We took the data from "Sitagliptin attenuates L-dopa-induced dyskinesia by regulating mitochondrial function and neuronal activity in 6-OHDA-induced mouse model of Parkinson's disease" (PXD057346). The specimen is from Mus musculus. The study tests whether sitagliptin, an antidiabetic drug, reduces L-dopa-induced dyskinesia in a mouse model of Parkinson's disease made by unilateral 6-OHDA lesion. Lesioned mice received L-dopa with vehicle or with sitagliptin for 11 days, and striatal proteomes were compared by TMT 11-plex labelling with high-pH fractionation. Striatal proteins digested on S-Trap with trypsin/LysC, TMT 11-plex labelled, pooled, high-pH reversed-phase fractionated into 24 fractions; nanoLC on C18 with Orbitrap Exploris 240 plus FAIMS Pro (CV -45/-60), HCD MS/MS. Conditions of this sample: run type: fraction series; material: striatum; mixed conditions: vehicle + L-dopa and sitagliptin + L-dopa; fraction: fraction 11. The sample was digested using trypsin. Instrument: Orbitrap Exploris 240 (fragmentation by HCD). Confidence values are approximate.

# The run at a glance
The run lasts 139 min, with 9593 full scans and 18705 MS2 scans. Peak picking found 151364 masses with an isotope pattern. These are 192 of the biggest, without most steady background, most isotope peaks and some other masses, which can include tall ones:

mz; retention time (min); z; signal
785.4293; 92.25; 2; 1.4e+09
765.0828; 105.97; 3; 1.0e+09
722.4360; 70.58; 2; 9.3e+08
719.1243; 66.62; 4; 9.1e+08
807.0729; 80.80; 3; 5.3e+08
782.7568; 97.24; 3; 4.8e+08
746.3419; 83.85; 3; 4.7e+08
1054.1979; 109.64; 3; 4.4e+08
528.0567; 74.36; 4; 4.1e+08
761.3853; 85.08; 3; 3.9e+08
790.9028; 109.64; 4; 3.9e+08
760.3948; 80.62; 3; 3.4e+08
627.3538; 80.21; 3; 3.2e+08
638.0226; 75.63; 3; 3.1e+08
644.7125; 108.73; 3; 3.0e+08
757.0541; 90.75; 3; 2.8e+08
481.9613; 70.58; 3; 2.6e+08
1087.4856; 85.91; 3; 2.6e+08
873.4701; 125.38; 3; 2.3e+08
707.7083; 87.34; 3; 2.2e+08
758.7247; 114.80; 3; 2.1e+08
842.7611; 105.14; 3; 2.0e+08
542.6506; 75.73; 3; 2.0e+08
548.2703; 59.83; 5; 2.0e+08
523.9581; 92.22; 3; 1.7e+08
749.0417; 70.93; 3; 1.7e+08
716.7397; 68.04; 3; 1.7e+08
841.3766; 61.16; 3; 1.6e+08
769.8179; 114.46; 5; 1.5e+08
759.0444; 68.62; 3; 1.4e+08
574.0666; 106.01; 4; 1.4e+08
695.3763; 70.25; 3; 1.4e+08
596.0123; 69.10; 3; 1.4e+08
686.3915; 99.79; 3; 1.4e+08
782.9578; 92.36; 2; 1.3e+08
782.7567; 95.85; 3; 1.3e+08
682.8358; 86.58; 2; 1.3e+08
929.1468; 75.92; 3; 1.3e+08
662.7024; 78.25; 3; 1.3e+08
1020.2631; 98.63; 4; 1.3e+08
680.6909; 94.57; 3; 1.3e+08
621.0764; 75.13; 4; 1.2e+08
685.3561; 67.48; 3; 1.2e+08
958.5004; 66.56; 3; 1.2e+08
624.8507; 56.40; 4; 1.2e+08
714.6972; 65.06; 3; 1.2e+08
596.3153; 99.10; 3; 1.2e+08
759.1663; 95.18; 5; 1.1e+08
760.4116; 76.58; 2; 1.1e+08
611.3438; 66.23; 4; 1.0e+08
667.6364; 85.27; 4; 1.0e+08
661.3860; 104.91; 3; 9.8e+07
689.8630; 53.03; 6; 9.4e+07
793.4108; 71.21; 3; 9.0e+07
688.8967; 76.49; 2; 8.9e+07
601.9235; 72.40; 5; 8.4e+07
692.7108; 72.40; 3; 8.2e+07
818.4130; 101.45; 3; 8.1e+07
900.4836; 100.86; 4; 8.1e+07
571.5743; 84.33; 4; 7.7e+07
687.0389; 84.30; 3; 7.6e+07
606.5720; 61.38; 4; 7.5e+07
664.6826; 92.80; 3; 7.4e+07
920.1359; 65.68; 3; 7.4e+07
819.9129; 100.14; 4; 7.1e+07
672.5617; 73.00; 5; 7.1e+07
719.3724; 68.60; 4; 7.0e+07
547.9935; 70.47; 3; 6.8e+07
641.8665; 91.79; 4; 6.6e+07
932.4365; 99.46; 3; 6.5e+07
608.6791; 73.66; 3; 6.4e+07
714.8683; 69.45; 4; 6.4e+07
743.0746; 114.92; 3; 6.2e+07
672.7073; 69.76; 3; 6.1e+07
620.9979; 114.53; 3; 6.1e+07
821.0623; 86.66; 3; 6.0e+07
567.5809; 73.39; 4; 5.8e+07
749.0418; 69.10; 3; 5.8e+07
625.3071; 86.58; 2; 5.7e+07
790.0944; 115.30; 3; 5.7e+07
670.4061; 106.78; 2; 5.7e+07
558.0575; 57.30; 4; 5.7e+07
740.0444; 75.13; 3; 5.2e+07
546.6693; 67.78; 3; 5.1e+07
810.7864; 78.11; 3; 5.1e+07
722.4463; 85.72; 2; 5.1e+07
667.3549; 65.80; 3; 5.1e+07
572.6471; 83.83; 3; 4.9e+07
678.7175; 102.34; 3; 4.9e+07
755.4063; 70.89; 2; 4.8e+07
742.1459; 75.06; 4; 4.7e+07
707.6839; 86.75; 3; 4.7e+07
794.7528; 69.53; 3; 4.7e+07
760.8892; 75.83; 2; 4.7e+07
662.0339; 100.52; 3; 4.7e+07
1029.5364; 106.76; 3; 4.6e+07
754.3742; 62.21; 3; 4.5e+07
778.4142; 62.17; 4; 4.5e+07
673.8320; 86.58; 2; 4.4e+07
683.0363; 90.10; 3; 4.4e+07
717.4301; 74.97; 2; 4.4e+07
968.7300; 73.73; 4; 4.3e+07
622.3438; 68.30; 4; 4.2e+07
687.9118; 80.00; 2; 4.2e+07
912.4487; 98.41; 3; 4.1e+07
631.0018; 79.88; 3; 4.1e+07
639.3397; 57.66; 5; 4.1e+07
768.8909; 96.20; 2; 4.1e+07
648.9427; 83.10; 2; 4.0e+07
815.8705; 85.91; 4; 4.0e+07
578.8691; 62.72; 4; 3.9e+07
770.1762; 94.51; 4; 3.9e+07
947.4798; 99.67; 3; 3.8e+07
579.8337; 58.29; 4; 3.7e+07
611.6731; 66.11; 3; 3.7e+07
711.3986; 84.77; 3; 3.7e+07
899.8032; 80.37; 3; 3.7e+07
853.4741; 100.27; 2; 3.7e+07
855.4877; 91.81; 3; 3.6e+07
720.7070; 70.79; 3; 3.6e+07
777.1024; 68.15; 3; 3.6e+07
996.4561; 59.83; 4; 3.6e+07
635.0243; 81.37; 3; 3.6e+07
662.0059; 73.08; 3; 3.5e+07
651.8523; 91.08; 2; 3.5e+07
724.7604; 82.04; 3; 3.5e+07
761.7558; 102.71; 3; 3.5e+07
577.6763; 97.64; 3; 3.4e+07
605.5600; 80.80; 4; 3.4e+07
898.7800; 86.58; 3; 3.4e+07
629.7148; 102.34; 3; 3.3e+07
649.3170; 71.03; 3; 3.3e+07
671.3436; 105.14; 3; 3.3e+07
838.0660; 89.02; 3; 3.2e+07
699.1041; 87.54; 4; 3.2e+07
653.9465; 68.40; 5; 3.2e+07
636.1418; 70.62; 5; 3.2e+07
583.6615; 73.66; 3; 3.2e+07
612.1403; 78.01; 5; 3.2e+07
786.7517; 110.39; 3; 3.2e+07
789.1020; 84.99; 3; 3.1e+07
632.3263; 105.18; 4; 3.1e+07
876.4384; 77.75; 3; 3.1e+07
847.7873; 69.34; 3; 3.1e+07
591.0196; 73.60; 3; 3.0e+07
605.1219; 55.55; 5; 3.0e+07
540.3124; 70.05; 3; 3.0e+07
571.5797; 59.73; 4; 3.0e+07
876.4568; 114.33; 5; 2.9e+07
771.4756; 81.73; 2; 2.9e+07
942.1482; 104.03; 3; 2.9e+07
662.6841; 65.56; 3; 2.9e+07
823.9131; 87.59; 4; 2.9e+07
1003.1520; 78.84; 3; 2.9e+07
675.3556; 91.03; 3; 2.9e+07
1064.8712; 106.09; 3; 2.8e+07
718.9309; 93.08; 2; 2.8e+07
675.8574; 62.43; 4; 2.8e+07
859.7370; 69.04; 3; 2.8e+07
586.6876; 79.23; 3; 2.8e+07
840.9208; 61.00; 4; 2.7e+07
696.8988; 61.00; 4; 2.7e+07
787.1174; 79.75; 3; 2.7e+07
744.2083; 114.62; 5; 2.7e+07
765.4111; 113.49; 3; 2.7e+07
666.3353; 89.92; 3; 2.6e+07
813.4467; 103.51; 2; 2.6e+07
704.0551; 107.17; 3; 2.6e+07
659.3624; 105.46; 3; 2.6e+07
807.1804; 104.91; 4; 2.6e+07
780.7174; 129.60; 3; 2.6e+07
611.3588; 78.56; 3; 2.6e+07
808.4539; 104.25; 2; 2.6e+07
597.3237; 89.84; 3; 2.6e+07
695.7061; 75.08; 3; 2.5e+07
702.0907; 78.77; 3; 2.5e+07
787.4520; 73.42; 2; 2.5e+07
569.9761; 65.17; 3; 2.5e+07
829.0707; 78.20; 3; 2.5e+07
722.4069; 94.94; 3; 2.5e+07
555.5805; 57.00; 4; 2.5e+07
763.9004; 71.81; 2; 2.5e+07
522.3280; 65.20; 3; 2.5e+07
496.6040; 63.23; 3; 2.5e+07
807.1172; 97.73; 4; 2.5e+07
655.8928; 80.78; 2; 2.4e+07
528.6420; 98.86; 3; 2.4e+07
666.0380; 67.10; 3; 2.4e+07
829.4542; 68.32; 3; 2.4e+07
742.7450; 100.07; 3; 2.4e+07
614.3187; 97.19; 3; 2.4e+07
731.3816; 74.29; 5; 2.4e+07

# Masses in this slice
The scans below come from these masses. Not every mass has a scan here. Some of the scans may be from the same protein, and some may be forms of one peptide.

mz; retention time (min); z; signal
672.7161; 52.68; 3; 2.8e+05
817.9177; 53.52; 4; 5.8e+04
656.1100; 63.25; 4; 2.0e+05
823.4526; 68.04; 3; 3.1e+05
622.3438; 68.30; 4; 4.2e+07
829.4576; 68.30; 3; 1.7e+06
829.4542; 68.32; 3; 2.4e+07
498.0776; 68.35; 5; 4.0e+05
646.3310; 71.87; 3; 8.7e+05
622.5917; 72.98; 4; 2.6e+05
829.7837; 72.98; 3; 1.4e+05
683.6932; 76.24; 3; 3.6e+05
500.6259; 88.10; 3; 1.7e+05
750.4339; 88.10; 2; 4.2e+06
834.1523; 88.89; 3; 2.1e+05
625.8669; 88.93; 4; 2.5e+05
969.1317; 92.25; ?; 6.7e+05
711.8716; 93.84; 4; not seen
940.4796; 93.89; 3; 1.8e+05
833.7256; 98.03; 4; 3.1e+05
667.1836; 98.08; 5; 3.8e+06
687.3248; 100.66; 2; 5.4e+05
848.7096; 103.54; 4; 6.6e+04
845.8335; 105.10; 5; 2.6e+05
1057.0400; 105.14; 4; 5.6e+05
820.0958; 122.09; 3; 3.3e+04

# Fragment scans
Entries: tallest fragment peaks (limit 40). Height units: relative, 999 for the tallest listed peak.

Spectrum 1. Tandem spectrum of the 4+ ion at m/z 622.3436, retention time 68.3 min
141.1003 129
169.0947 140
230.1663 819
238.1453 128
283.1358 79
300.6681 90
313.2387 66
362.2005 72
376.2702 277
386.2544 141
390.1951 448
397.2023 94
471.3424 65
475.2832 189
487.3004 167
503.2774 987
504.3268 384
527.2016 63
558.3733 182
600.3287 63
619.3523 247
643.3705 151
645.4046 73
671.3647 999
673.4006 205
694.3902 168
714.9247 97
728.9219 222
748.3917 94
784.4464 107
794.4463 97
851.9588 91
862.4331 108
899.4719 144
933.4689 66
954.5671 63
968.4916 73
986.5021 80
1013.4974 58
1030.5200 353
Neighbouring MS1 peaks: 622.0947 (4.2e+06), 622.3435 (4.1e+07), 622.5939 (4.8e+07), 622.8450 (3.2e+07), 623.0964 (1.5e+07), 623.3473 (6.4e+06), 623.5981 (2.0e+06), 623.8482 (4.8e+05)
Matched peaks: 376.2702 y1 +K(tmt), 504.3268 y2 +Q, 619.3523 y3 +D, 748.3917 y4 +E, 862.4331 y5 +N, 933.4689 y6 +A, 1030.5200 y7 +P, 694.3902 y8++ +K(tmt), 794.4463 y10++ +SL, 851.9588 y11++ +D, 390.1951 b1 +(tmt)-C(cam), 503.2774 b2 +I, 600.3287 b3 +P, 671.3647 b4 +A, 784.4464 b5 +L, 899.4719 b6 +D, 986.5021 b7 +S, 728.9219 b9++ +LK(tmt), 487.3004 y2-NH3, 1013.4974 y7-NH3, 968.4916 b7-H2O, 362.2005 a1, 475.2832 a2, 643.3705 a4, 141.1003 internal PA-CO, 169.0947 internal PA, 283.1358 internal PAN, 397.2023 internal PALD, 471.3424 internal LK(tmt), 527.2016 internal PANED, 558.3733 internal SLK(tmt), 673.4006 internal DSLK(tmt), 230.1663 cleaved tag
Proposed peptide: (tmt)-C(cam)IPALDSLK(tmt)PANEDQK(tmt)
Confidence: high
Also possible: n/a

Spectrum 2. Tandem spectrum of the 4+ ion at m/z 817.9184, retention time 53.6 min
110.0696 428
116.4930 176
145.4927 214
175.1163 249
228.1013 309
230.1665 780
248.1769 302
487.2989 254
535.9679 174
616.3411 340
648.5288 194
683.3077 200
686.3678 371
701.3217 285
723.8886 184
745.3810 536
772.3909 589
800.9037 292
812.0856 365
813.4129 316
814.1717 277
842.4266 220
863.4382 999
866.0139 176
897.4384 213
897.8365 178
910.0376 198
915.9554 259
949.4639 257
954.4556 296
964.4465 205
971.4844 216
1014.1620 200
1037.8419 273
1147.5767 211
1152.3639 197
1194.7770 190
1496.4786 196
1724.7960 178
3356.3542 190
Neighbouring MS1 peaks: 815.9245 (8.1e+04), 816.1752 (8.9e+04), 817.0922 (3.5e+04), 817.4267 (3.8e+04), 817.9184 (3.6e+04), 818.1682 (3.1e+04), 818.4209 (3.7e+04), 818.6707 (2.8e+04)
Matched peaks: 175.1163 y1 +R, 971.4844 y9, 863.4382 y17++, 949.4639 y19++ +GD, 487.2989 b3 +(tmt)-SGL, 616.3411 b4 +E, 745.3810 b5 +E, 842.4266 b6 +P, 686.3678 b9++ +GK(tmt)D, 772.3909 b11++ +GD, 800.9037 b12++ +G, 701.3217 y6-NH3, 897.4384 y8-NH3, 954.4556 y9-NH3, 813.4129 parent-H2O++++, 230.1665 cleaved tag
Proposed peptide: (tmt)-SGLEEPGK(tmt)DGDGQTLANGLGPVGESNRR
Confidence: fairly high
Also possible: n/a

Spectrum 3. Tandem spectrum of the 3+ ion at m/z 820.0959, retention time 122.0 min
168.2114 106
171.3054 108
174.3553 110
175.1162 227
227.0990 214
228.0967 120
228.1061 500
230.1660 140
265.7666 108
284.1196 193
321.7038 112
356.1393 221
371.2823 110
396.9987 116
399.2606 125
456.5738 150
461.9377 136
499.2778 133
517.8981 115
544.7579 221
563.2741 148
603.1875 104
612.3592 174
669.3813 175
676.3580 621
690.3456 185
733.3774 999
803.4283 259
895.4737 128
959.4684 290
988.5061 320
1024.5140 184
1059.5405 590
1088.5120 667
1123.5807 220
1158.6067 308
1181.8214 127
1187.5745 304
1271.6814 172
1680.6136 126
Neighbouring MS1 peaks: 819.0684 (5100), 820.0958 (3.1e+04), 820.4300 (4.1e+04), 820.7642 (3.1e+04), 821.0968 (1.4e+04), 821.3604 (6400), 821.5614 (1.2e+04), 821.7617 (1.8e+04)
Matched peaks: 175.1162 y1 +R, 690.3456 y5, 803.4283 y6 +L, 988.5061 y8 +NA, 1059.5405 y9 +A, 1158.6067 y10 +V, 1271.6814 y11 +L, 563.2741 b2 +(tmt)-M(ox)W, 676.3580 b3 +L, 733.3774 b4 +G, 959.4684 b6 +PE, 1088.5120 b7 +E, 1187.5745 b8 +V, 499.2778 b2-CH4SO, 612.3592 b3-CH4SO, 669.3813 b4-CH4SO, 895.4737 b6-CH4SO, 1024.5140 b7-CH4SO, 1123.5807 b8-CH4SO, 227.0990 internal PE, 284.1196 internal GPE, 356.1393 internal PEE, 230.1660 cleaved tag
Proposed peptide: (tmt)-M(ox)WLGPEEVLVANALWVTER
Confidence: high
Also possible: n/a

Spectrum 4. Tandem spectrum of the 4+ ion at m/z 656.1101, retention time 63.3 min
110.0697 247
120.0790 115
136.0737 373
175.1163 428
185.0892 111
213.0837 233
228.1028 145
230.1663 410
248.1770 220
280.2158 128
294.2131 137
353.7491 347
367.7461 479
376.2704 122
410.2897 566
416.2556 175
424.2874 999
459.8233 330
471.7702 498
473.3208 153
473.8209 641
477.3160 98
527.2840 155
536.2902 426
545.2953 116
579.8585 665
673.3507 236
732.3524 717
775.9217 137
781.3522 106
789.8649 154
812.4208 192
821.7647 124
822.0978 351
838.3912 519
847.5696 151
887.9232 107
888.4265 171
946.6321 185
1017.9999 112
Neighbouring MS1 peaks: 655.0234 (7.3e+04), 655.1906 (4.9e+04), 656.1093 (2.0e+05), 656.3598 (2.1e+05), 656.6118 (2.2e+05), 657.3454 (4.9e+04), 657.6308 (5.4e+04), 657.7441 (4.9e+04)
Matched peaks: 175.1163 y1 +R, 416.2556 y3 +QL, 545.2953 y4 +E, 673.3507 y5 +Q, 471.7702 y7++ +IR, 536.2902 y8++ +E, 732.3524 y11++ +YND, 789.8649 y12++ +D, 838.3912 y13++ +P, 887.9232 y14++ +V, 1017.9999 y16++ +FL, 294.2131 b1++ +(tmt)-K(tmt), 367.7461 b2++ +F, 847.5696 b3 +L, 424.2874 b3++, 946.6321 b4 +V, 473.8209 b4++, 579.8585 b6++ +PD, 775.9217 b9++ +YND, 527.2840 y4-H2O, 812.4208 y6-NH3, 781.3522 y12-NH3++, 185.0892 internal PD-CO, 213.0837 internal PD, 120.0790 Imm-F, 136.0737 Imm-Y, 230.1663 cleaved tag, 888.4265 y14++ isotope
Proposed peptide: (tmt)-K(tmt)FLVPDYNDEIRQEQLR
Confidence: high
Also possible: n/a

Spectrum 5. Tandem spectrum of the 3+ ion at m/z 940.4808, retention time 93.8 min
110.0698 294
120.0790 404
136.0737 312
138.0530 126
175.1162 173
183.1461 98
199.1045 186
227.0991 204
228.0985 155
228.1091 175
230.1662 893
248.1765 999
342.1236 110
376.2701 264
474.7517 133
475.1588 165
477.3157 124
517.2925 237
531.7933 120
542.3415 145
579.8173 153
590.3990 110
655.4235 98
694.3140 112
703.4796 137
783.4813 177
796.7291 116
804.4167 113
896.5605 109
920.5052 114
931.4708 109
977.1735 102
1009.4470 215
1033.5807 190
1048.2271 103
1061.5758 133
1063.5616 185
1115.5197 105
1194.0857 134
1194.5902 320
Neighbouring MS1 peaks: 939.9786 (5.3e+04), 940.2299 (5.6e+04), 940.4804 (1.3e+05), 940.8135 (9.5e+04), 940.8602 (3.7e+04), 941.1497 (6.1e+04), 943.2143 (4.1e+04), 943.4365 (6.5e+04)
Matched peaks: 376.2701 y1 +K(tmt), 477.3157 y2 +T, 590.3990 y3 +L, 703.4796 y4 +L, 1063.5616 y18++, 694.3140 b4, 1009.4470 b17++, 1115.5197 b19++ +VL, 120.0790 Imm-F, 136.0737 Imm-Y, 230.1662 cleaved tag
Proposed peptide: (tmt)-SFDDSGSGYC(cam)RSEAVVAVLLTK(tmt)
Confidence: fairly high
Also possible: n/a

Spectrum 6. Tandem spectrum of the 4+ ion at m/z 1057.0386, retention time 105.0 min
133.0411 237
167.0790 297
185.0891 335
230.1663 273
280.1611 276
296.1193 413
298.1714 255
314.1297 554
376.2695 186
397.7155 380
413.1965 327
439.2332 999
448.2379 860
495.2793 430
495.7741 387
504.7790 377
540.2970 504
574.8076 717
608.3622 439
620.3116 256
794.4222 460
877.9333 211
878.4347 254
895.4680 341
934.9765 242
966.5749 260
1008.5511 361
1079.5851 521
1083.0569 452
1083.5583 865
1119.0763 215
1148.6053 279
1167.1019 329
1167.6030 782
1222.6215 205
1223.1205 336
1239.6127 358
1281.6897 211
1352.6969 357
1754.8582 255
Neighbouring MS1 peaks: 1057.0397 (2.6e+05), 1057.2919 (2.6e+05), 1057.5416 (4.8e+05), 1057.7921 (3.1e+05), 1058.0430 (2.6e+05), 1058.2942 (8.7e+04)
Matched peaks: 376.2695 y1 +K(tmt), 966.5749 y6, 1281.6897 y8 +WE, 1754.8582 y12, 877.9333 y12++, 1083.0569 y16++, 1167.1019 y18++ +PA, 495.2793 b3 +(tmt)-GHA, 608.3622 b4 +L, 794.4222 b6 +GE, 397.7155 b6++, 895.4680 b7 +T, 448.2379 b7++, 1008.5511 b8 +L, 504.7790 b8++, 1079.5851 b9 +A, 540.2970 b9++, 1239.6127 b10 +C(cam), 620.3116 b10++, 1352.6969 b11 +L, 1222.6215 y19-NH3++, 439.2332 b7-H2O++, 495.7741 b8-H2O++, 167.0790 internal PS-H2O, 185.0891 internal PS, 280.1611 internal LPS-H2O, 296.1193 internal PSE-H2O, 298.1714 internal LPS, 314.1297 internal PSE, 413.1965 internal PSEV, 133.0411 Imm-C(cam), 230.1663 cleaved tag, 878.4347 y12++ isotope, 1083.5583 y16++ isotope, 1167.6030 y18++ isotope, 1223.1205 y19-NH3++ isotope
Proposed peptide: (tmt)-GHALGETLAC(cam)LPSEVQPAPSLLSQEEWESLFSRK(tmt)
Confidence: fairly high
Also possible: n/a

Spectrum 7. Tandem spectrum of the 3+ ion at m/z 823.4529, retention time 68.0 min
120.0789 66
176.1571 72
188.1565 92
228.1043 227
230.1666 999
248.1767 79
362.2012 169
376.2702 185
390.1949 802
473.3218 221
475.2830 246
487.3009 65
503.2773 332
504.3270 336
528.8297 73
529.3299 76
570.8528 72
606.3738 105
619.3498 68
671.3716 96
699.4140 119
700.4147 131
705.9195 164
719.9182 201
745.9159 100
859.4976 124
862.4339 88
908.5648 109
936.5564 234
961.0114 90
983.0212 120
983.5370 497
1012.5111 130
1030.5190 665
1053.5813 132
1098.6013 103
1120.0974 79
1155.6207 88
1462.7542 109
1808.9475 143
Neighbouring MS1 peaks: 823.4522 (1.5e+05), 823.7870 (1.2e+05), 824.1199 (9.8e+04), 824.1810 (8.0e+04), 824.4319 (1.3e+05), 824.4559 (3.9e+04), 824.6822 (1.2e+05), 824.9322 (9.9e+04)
Relative to scan 1, this peptide measures about 18.01 Da lighter. Recurring here: that scan's b1, b2, b4, y1, y2, y3, y5 and y7. Moved by the same mass, divided by the ion's charge: scan 1's b9++ to 719.9182.
Matched peaks: 376.2702 y1 +K(tmt), 504.3270 y2 +Q, 619.3498 y3 +D, 862.4339 y5 +NE, 1030.5190 y7 +PA, 983.5370 y14++, 390.1949 b1 +(tmt)-C(cam), 503.2773 b2 +I, 671.3716 b4 +PA, 719.9182 b9++, 983.0212 b14++, 487.3009 y2-NH3, 1012.5111 y7-H2O, 362.2012 a1, 475.2830 a2, 230.1666 cleaved tag
Proposed peptide: (tmt)-C(cam)IPALDS(-h2o)LK(tmt)PANEDQK(tmt)
Confidence: low
Also possible: (tmt)-C(cam)IPALD(-h2o)SLK(tmt)PANEDQK(tmt) (very low)

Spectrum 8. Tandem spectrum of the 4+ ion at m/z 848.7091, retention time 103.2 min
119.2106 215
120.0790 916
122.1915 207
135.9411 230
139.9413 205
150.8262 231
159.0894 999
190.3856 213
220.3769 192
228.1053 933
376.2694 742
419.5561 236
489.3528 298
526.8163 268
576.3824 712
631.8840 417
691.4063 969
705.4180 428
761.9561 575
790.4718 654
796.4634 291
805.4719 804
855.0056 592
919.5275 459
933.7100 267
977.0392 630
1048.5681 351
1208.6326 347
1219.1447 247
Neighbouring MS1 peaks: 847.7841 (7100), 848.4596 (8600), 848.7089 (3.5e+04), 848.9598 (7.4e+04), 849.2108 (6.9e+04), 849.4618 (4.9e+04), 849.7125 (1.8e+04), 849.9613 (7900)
Matched peaks: 376.2694 y1 +K(tmt), 489.3528 y2 +L, 576.3824 y3 +S, 691.4063 y4 +D, 790.4718 y5 +V, 526.8163 b7++, 631.8840 b9++ +PI, 705.4180 b10++ +F, 761.9561 b11++ +L, 805.4719 b12++ +S, 855.0056 b13++ +V, 919.5275 b14++ +E, 977.0392 b15++ +D, 1208.6326 b19++, 796.4634 b12-H2O++, 120.0790 Imm-F, 159.0894 Imm-W
Proposed peptide: RAIPQEK(tmt)PIFLSVEDTSFQWVDSLK(tmt)
Confidence: high
Also possible: n/a

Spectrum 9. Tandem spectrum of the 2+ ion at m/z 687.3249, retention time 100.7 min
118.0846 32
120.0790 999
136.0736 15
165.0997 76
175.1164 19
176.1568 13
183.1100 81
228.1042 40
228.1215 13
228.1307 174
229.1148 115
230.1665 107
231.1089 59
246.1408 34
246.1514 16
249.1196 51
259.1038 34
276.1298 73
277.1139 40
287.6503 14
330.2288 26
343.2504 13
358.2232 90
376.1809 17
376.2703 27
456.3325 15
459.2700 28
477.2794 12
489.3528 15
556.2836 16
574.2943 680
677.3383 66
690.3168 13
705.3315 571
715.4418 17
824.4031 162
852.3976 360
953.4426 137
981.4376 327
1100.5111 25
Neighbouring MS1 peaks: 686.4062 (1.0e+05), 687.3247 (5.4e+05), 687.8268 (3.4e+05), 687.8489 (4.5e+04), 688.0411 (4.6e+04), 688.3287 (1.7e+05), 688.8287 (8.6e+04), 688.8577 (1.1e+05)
Matched peaks: 118.0846 y1 +V, 246.1408 y2 +Q, 358.2232 b1 +(tmt)-Q, 459.2700 b2 +T, 574.2943 b3 +D, 705.3315 b4 +M, 852.3976 b5 +F, 981.4376 b6 +E, 228.1307 y2-H2O, 229.1148 y2-NH3, 376.1809 y3-NH3, 556.2836 b3-H2O, 330.2288 a1, 677.3383 a4, 824.4031 a5, 953.4426 a6, 249.1196 internal FE-CO, 259.1038 internal FE-H2O, 276.1298 internal FQ, 277.1139 internal FE, 120.0790 Imm-F, 230.1665 cleaved tag
Proposed peptide: (tmt)-QTDMFEFQV
Confidence: high
Also possible: n/a

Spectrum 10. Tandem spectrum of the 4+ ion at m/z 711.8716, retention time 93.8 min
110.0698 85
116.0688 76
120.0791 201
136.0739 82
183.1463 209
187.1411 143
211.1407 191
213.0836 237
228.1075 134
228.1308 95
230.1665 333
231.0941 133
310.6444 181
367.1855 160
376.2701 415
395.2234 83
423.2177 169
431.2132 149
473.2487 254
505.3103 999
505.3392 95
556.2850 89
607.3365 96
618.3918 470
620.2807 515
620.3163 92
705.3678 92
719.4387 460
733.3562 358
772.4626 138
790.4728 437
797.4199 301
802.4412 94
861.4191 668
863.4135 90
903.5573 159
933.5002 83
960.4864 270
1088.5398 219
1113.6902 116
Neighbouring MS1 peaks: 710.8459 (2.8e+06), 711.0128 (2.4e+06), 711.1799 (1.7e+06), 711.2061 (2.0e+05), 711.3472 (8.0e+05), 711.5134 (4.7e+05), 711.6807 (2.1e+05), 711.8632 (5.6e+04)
Matched peaks: 376.2701 y1 +K(tmt), 505.3103 y2 +E, 618.3918 y3 +L, 719.4387 y4 +T, 790.4728 y5 +A, 903.5573 y6 +L, 1113.6902 y8 +PL, 473.2487 b2 +(tmt)-DQ, 620.2807 b3 +M(ox), 733.3562 b4 +L, 861.4191 b5 +Q, 960.4864 b6 +V, 1088.5398 b7 +Q, 772.4626 y5-H2O, 556.2850 b3-CH4SO, 797.4199 b5-CH4SO, 705.3678 a4, 183.1463 internal PL-CO, 211.1407 internal PL, 213.0836 internal PD, 228.1308 internal QV, 231.0941 internal TE, 423.2177 internal PDPL, 607.3365 internal PDPLLA, 230.1665 cleaved tag
Proposed peptide: (tmt)-DQM(ox)LQVQNSTEPDPLLATLEK(tmt)
Confidence: high
Also possible: n/a

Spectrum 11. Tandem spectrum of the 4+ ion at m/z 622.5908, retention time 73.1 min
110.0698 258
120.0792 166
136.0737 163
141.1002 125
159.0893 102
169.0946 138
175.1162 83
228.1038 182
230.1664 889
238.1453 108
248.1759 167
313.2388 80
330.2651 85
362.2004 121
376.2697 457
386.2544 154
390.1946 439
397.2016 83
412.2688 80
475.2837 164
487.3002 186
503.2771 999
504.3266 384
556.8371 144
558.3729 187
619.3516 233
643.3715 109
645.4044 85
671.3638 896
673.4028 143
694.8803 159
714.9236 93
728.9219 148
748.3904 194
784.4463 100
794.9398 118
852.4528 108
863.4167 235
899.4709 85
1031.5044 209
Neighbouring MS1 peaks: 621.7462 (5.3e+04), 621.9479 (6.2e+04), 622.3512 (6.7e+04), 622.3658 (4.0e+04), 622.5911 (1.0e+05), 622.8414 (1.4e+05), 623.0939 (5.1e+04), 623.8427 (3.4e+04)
Against scan 1, this peptide measures about 0.99 Da heavier. Recurring here: scan 1's b4, b5, b6, b9++, y1, y2, y3 and y4. Shifted by that mass, divided by the ion's charge: scan 1's y5 to 863.4167, y7 to 1031.5044, y8++ to 694.8803, y10++ to 794.9398, y11++ to 852.4528.
Matched peaks: 376.2697 y1 +K(tmt), 504.3266 y2 +Q, 619.3516 y3 +D, 748.3904 y4 +E, 863.4167 y5 +N(deam), 1031.5044 y7 +PA, 694.8803 y8++ +K(tmt), 794.9398 y10++ +SL, 852.4528 y11++ +D, 390.1946 b1 +(tmt)-C(cam), 503.2771 b2 +I, 671.3638 b4 +PA, 784.4463 b5 +L, 899.4709 b6 +D, 728.9219 b9++ +SLK(tmt), 487.3002 y2-NH3, 362.2004 a1, 475.2837 a2, 643.3715 a4, 141.1002 internal PA-CO, 169.0946 internal PA, 397.2016 internal PALD, 558.3729 internal SLK(tmt), 230.1664 cleaved tag
Proposed peptide: (tmt)-C(cam)IPALDSLK(tmt)PAN(deam)EDQK(tmt)
Confidence: high
Also possible: n/a

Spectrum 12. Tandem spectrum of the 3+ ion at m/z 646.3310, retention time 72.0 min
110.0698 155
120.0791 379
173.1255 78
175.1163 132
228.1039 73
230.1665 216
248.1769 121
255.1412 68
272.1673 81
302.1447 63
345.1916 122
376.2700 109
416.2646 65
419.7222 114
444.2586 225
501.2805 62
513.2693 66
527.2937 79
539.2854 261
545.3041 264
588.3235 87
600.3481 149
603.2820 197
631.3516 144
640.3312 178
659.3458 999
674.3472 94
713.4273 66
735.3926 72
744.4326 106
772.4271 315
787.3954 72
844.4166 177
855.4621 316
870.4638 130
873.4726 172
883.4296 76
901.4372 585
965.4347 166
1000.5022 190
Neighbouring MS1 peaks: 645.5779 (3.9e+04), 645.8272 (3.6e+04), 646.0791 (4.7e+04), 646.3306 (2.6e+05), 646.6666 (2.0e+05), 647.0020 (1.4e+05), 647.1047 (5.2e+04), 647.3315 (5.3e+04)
Matched peaks: 175.1163 y1 +R, 272.1673 y2 +P, 603.2820 y5 +PM(ox)S, 302.1447 y5++, 965.4347 y9, 345.1916 b1 +(tmt)-D, 444.2586 b2 +V, 545.3041 b3 +T, 659.3458 b4 +N, 772.4271 b5 +L, 873.4726 b6 +T, 255.1412 y2-NH3, 539.2854 y5-CH4SO, 640.3312 y6-CH4SO, 787.3954 y7-CH4SO, 844.4166 y8-CH4SO, 901.4372 y9-CH4SO, 1000.5022 y10-CH4SO, 527.2937 b3-H2O, 855.4621 b6-H2O, 416.2646 a2, 631.3516 a4, 744.4326 a5, 120.0791 Imm-F, 230.1665 cleaved tag
Proposed peptide: (tmt)-DVTNLTVGGFTPM(ox)SPR
Confidence: high
Also possible: n/a

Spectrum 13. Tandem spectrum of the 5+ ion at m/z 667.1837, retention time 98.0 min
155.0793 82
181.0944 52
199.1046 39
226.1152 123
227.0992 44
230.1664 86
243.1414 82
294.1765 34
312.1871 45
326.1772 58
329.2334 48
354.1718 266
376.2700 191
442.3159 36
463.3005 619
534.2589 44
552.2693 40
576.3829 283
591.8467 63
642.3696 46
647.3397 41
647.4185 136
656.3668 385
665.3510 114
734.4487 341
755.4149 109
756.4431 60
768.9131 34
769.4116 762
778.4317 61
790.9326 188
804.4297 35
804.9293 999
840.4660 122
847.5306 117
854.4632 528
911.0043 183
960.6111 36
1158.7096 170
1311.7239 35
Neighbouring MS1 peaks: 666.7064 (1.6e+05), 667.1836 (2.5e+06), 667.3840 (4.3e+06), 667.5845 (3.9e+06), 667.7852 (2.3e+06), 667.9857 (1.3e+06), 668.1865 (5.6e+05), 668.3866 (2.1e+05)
Matched peaks: 376.2700 y1 +K(tmt), 463.3005 y2 +S, 576.3829 y3 +I, 647.4185 y4 +A, 734.4487 y5 +S, 847.5306 y6 +I, 960.6111 y7 +L, 1158.7096 y9 +PT, 756.4431 y13++, 329.2334 b1 +(tmt)-V, 442.3159 b2 +L, 591.8467 b8++, 1311.7239 b9 +E, 656.3668 b9++, 769.4116 b11++ +PE, 804.9293 b12++ +A, 854.4632 b13++ +V, 911.0043 b14++ +L, 155.0793 internal PG, 181.0944 internal PT-H2O, 199.1046 internal PT, 226.1152 internal QP, 227.0992 internal EP, 294.1765 internal PTL-H2O, 312.1871 internal PTL, 354.1718 internal PGAQ, 552.2693 internal PGAQPT, 230.1664 cleaved tag
Proposed peptide: (tmt)-VLVQVREEEPEAVLPGAQPTLISAISK(tmt)
Confidence: high
Also possible: n/a

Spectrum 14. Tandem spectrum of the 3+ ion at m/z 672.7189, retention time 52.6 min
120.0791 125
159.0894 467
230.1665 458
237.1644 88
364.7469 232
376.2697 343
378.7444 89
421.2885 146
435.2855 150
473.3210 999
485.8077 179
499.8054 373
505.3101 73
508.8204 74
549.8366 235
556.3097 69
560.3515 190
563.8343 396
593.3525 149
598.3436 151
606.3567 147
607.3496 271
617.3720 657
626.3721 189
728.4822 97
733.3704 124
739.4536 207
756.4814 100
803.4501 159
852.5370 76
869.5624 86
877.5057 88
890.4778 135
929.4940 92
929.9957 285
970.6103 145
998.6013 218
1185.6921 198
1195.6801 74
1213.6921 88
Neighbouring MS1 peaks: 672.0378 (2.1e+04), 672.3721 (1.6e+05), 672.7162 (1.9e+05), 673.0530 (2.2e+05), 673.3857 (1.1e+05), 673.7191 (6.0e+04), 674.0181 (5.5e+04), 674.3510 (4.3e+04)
Matched peaks: 376.2697 y1 +K(tmt), 473.3210 y2 +P, 237.1644 y2++, 560.3515 y3 +S, 617.3720 y4 +G, 803.4501 y5 +W, 890.4778 y6 +S, 756.4814 b5, 378.7444 b5++, 869.5624 b6 +I, 435.2855 b6++, 998.6013 b7 +E, 499.8054 b7++, 563.8343 b8++ +Q, 1213.6921 b9 +S, 607.3496 b9++, 626.3721 b4-NH3, 739.4536 b5-NH3, 852.5370 b6-NH3, 1195.6801 b9-H2O, 598.3436 b9-H2O++, 728.4822 a5, 970.6103 a7, 1185.6921 a9, 159.0894 Imm-W, 230.1665 cleaved tag
Proposed peptide: (tmt)-GRTVIIEQSWGSPK(tmt)
Confidence: high
Also possible: n/a

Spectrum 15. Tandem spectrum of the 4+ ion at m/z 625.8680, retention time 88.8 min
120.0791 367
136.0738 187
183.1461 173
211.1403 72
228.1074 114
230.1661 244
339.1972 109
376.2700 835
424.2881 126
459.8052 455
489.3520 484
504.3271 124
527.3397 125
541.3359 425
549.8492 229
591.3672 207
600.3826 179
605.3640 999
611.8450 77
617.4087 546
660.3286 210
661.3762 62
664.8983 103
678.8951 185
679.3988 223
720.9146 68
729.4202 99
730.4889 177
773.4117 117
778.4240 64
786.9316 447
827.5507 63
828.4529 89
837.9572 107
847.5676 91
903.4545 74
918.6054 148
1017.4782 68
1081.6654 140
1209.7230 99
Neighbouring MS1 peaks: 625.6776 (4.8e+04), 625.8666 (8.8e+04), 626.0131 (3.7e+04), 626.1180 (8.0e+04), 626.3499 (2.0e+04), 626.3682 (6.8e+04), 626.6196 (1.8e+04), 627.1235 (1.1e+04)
Matched peaks: 376.2700 y1 +K(tmt), 489.3520 y2 +I, 617.4087 y3 +Q, 730.4889 y4 +L, 847.5676 b3 +(tmt)-K(tmt)FI, 424.2881 b3++, 918.6054 b4 +A, 459.8052 b4++, 1081.6654 b5 +Y, 541.3359 b5++, 1209.7230 b6 +Q, 605.3640 b6++, 678.8951 b7++ +F, 729.4202 b8++ +T, 786.9316 b9++ +D, 600.3826 y3-NH3, 778.4240 b9-NH3++, 828.4529 b10-H2O++, 183.1461 internal PL-CO, 211.1403 internal PL, 339.1972 internal PLQ, 120.0791 Imm-F, 136.0738 Imm-Y, 230.1661 cleaved tag, 679.3988 b7++ isotope
Proposed peptide: (tmt)-K(tmt)FIAYQFTDTPLQIK(tmt)
Confidence: high
Also possible: n/a

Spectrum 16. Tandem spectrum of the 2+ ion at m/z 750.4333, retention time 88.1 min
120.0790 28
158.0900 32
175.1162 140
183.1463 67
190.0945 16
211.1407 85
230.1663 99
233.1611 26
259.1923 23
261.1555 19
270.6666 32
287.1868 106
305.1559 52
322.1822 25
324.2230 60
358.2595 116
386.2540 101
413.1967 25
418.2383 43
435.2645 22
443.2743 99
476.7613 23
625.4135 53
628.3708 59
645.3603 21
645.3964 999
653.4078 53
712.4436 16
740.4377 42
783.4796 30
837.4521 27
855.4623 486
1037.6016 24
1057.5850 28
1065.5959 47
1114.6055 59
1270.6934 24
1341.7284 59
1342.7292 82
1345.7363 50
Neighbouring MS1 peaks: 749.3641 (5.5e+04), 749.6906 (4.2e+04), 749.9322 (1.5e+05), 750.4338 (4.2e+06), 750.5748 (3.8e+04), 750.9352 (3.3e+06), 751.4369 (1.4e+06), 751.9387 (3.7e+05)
Matched peaks: 175.1162 y1 +R, 322.1822 y2 +F, 435.2645 y3 +L, 645.3964 y5 +PI, 1057.5850 y9, 1114.6055 y10 +G, 287.1868 b1 +(tmt)-G, 386.2540 b2 +V, 443.2743 b3 +G, 653.4078 b5 +PL, 740.4377 b6 +S, 855.4623 b7 +D, 1065.5959 b9 +PI, 158.0900 y1-NH3, 305.1559 y2-NH3, 418.2383 y3-NH3, 628.3708 y5-NH3, 837.4521 b7-H2O, 259.1923 a1, 358.2595 a2, 625.4135 a5, 712.4436 a6, 1037.6016 a9, 183.1463 internal PL-CO, 211.1407 internal PL, 233.1611 internal LF-CO, 261.1555 internal LF, 324.2230 internal PIL, 413.1967 internal PLSD, 120.0790 Imm-F, 230.1663 cleaved tag
Proposed peptide: (tmt)-GVGPLSDPILFR
Confidence: high
Also possible: n/a

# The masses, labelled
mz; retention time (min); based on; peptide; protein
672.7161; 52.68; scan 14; (tmt)-GRTVIIEQSWGSPK(tmt); Hspd1
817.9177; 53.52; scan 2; (tmt)-SGLEEPGK(tmt)DGDGQTLANGLGPVGESNRR; Ppfia3
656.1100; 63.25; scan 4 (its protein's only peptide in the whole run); (tmt)-K(tmt)FLVPDYNDEIRQEQLR; Khdrbs2 (rests on one peptide)
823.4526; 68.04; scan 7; (tmt)-C(cam)IPALDS(-h2o)LK(tmt)PANEDQK(tmt) (site uncertain); Hspd1
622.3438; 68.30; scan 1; (tmt)-C(cam)IPALDSLK(tmt)PANEDQK(tmt); Hspd1
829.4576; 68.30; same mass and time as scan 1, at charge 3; (tmt)-C(cam)IPALDSLK(tmt)PANEDQK(tmt); Hspd1
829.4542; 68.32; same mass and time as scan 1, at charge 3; (tmt)-C(cam)IPALDSLK(tmt)PANEDQK(tmt); Hspd1
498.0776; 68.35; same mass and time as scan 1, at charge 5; (tmt)-C(cam)IPALDSLK(tmt)PANEDQK(tmt); Hspd1
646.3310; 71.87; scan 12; (tmt)-DVTNLTVGGFTPM(ox)SPR; Supt5h
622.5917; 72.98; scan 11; (tmt)-C(cam)IPALDSLK(tmt)PAN(deam)EDQK(tmt); Hspd1
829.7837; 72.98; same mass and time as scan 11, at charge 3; (tmt)-C(cam)IPALDSLK(tmt)PAN(deam)EDQK(tmt); Hspd1
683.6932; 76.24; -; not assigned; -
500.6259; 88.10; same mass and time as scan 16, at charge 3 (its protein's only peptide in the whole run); (tmt)-GVGPLSDPILFR; Dcc (rests on one peptide)
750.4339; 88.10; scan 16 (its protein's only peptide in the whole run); (tmt)-GVGPLSDPILFR; Dcc (rests on one peptide)
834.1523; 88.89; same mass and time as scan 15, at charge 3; (tmt)-K(tmt)FIAYQFTDTPLQIK(tmt); Supt5h
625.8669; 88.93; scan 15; (tmt)-K(tmt)FIAYQFTDTPLQIK(tmt); Supt5h
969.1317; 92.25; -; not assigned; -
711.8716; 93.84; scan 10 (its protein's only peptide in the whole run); (tmt)-DQM(ox)LQVQNSTEPDPLLATLEK(tmt); Ppp6r3 (rests on one peptide)
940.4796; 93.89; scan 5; (tmt)-SFDDSGSGYC(cam)RSEAVVAVLLTK(tmt); Fasn
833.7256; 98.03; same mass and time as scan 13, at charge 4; (tmt)-VLVQVREEEPEAVLPGAQPTLISAISK(tmt); Fasn
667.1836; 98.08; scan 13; (tmt)-VLVQVREEEPEAVLPGAQPTLISAISK(tmt); Fasn
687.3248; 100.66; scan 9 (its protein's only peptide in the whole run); (tmt)-QTDMFEFQV; RIKEN cDNA D430041D05 gene (A0A2R8VKG2) (rests on one peptide)
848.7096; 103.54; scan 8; RAIPQEK(tmt)PIFLSVEDTSFQWVDSLK(tmt); Fasn
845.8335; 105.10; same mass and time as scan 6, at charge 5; (tmt)-GHALGETLAC(cam)LPSEVQPAPSLLSQEEWESLFSRK(tmt); Fasn
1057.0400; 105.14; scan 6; (tmt)-GHALGETLAC(cam)LPSEVQPAPSLLSQEEWESLFSRK(tmt); Fasn
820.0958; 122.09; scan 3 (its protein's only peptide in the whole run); (tmt)-M(ox)WLGPEEVLVANALWVTER; Tbc1d9b (rests on one peptide)

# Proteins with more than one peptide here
- Scans 1, 7, 11 and 14: 2 peptides of 60 kDa heat shock protein, mitochondrial (Hspd1, P63038). These scans cover residues 59-72 and 447-462 of its 573 residues.
- Scans 5, 6, 8 and 13: 4 peptides of Fatty acid synthase (Fasn, P19096). These scans cover residues 214-235, 1345-1378, 1399-1423 and 1845-1871 of its 2504 residues.
- Scans 12 and 15: 2 peptides of Transcription elongation factor SPT5 (Supt5h, O55201). These scans cover residues 197-211 and 651-666 of its 1082 residues.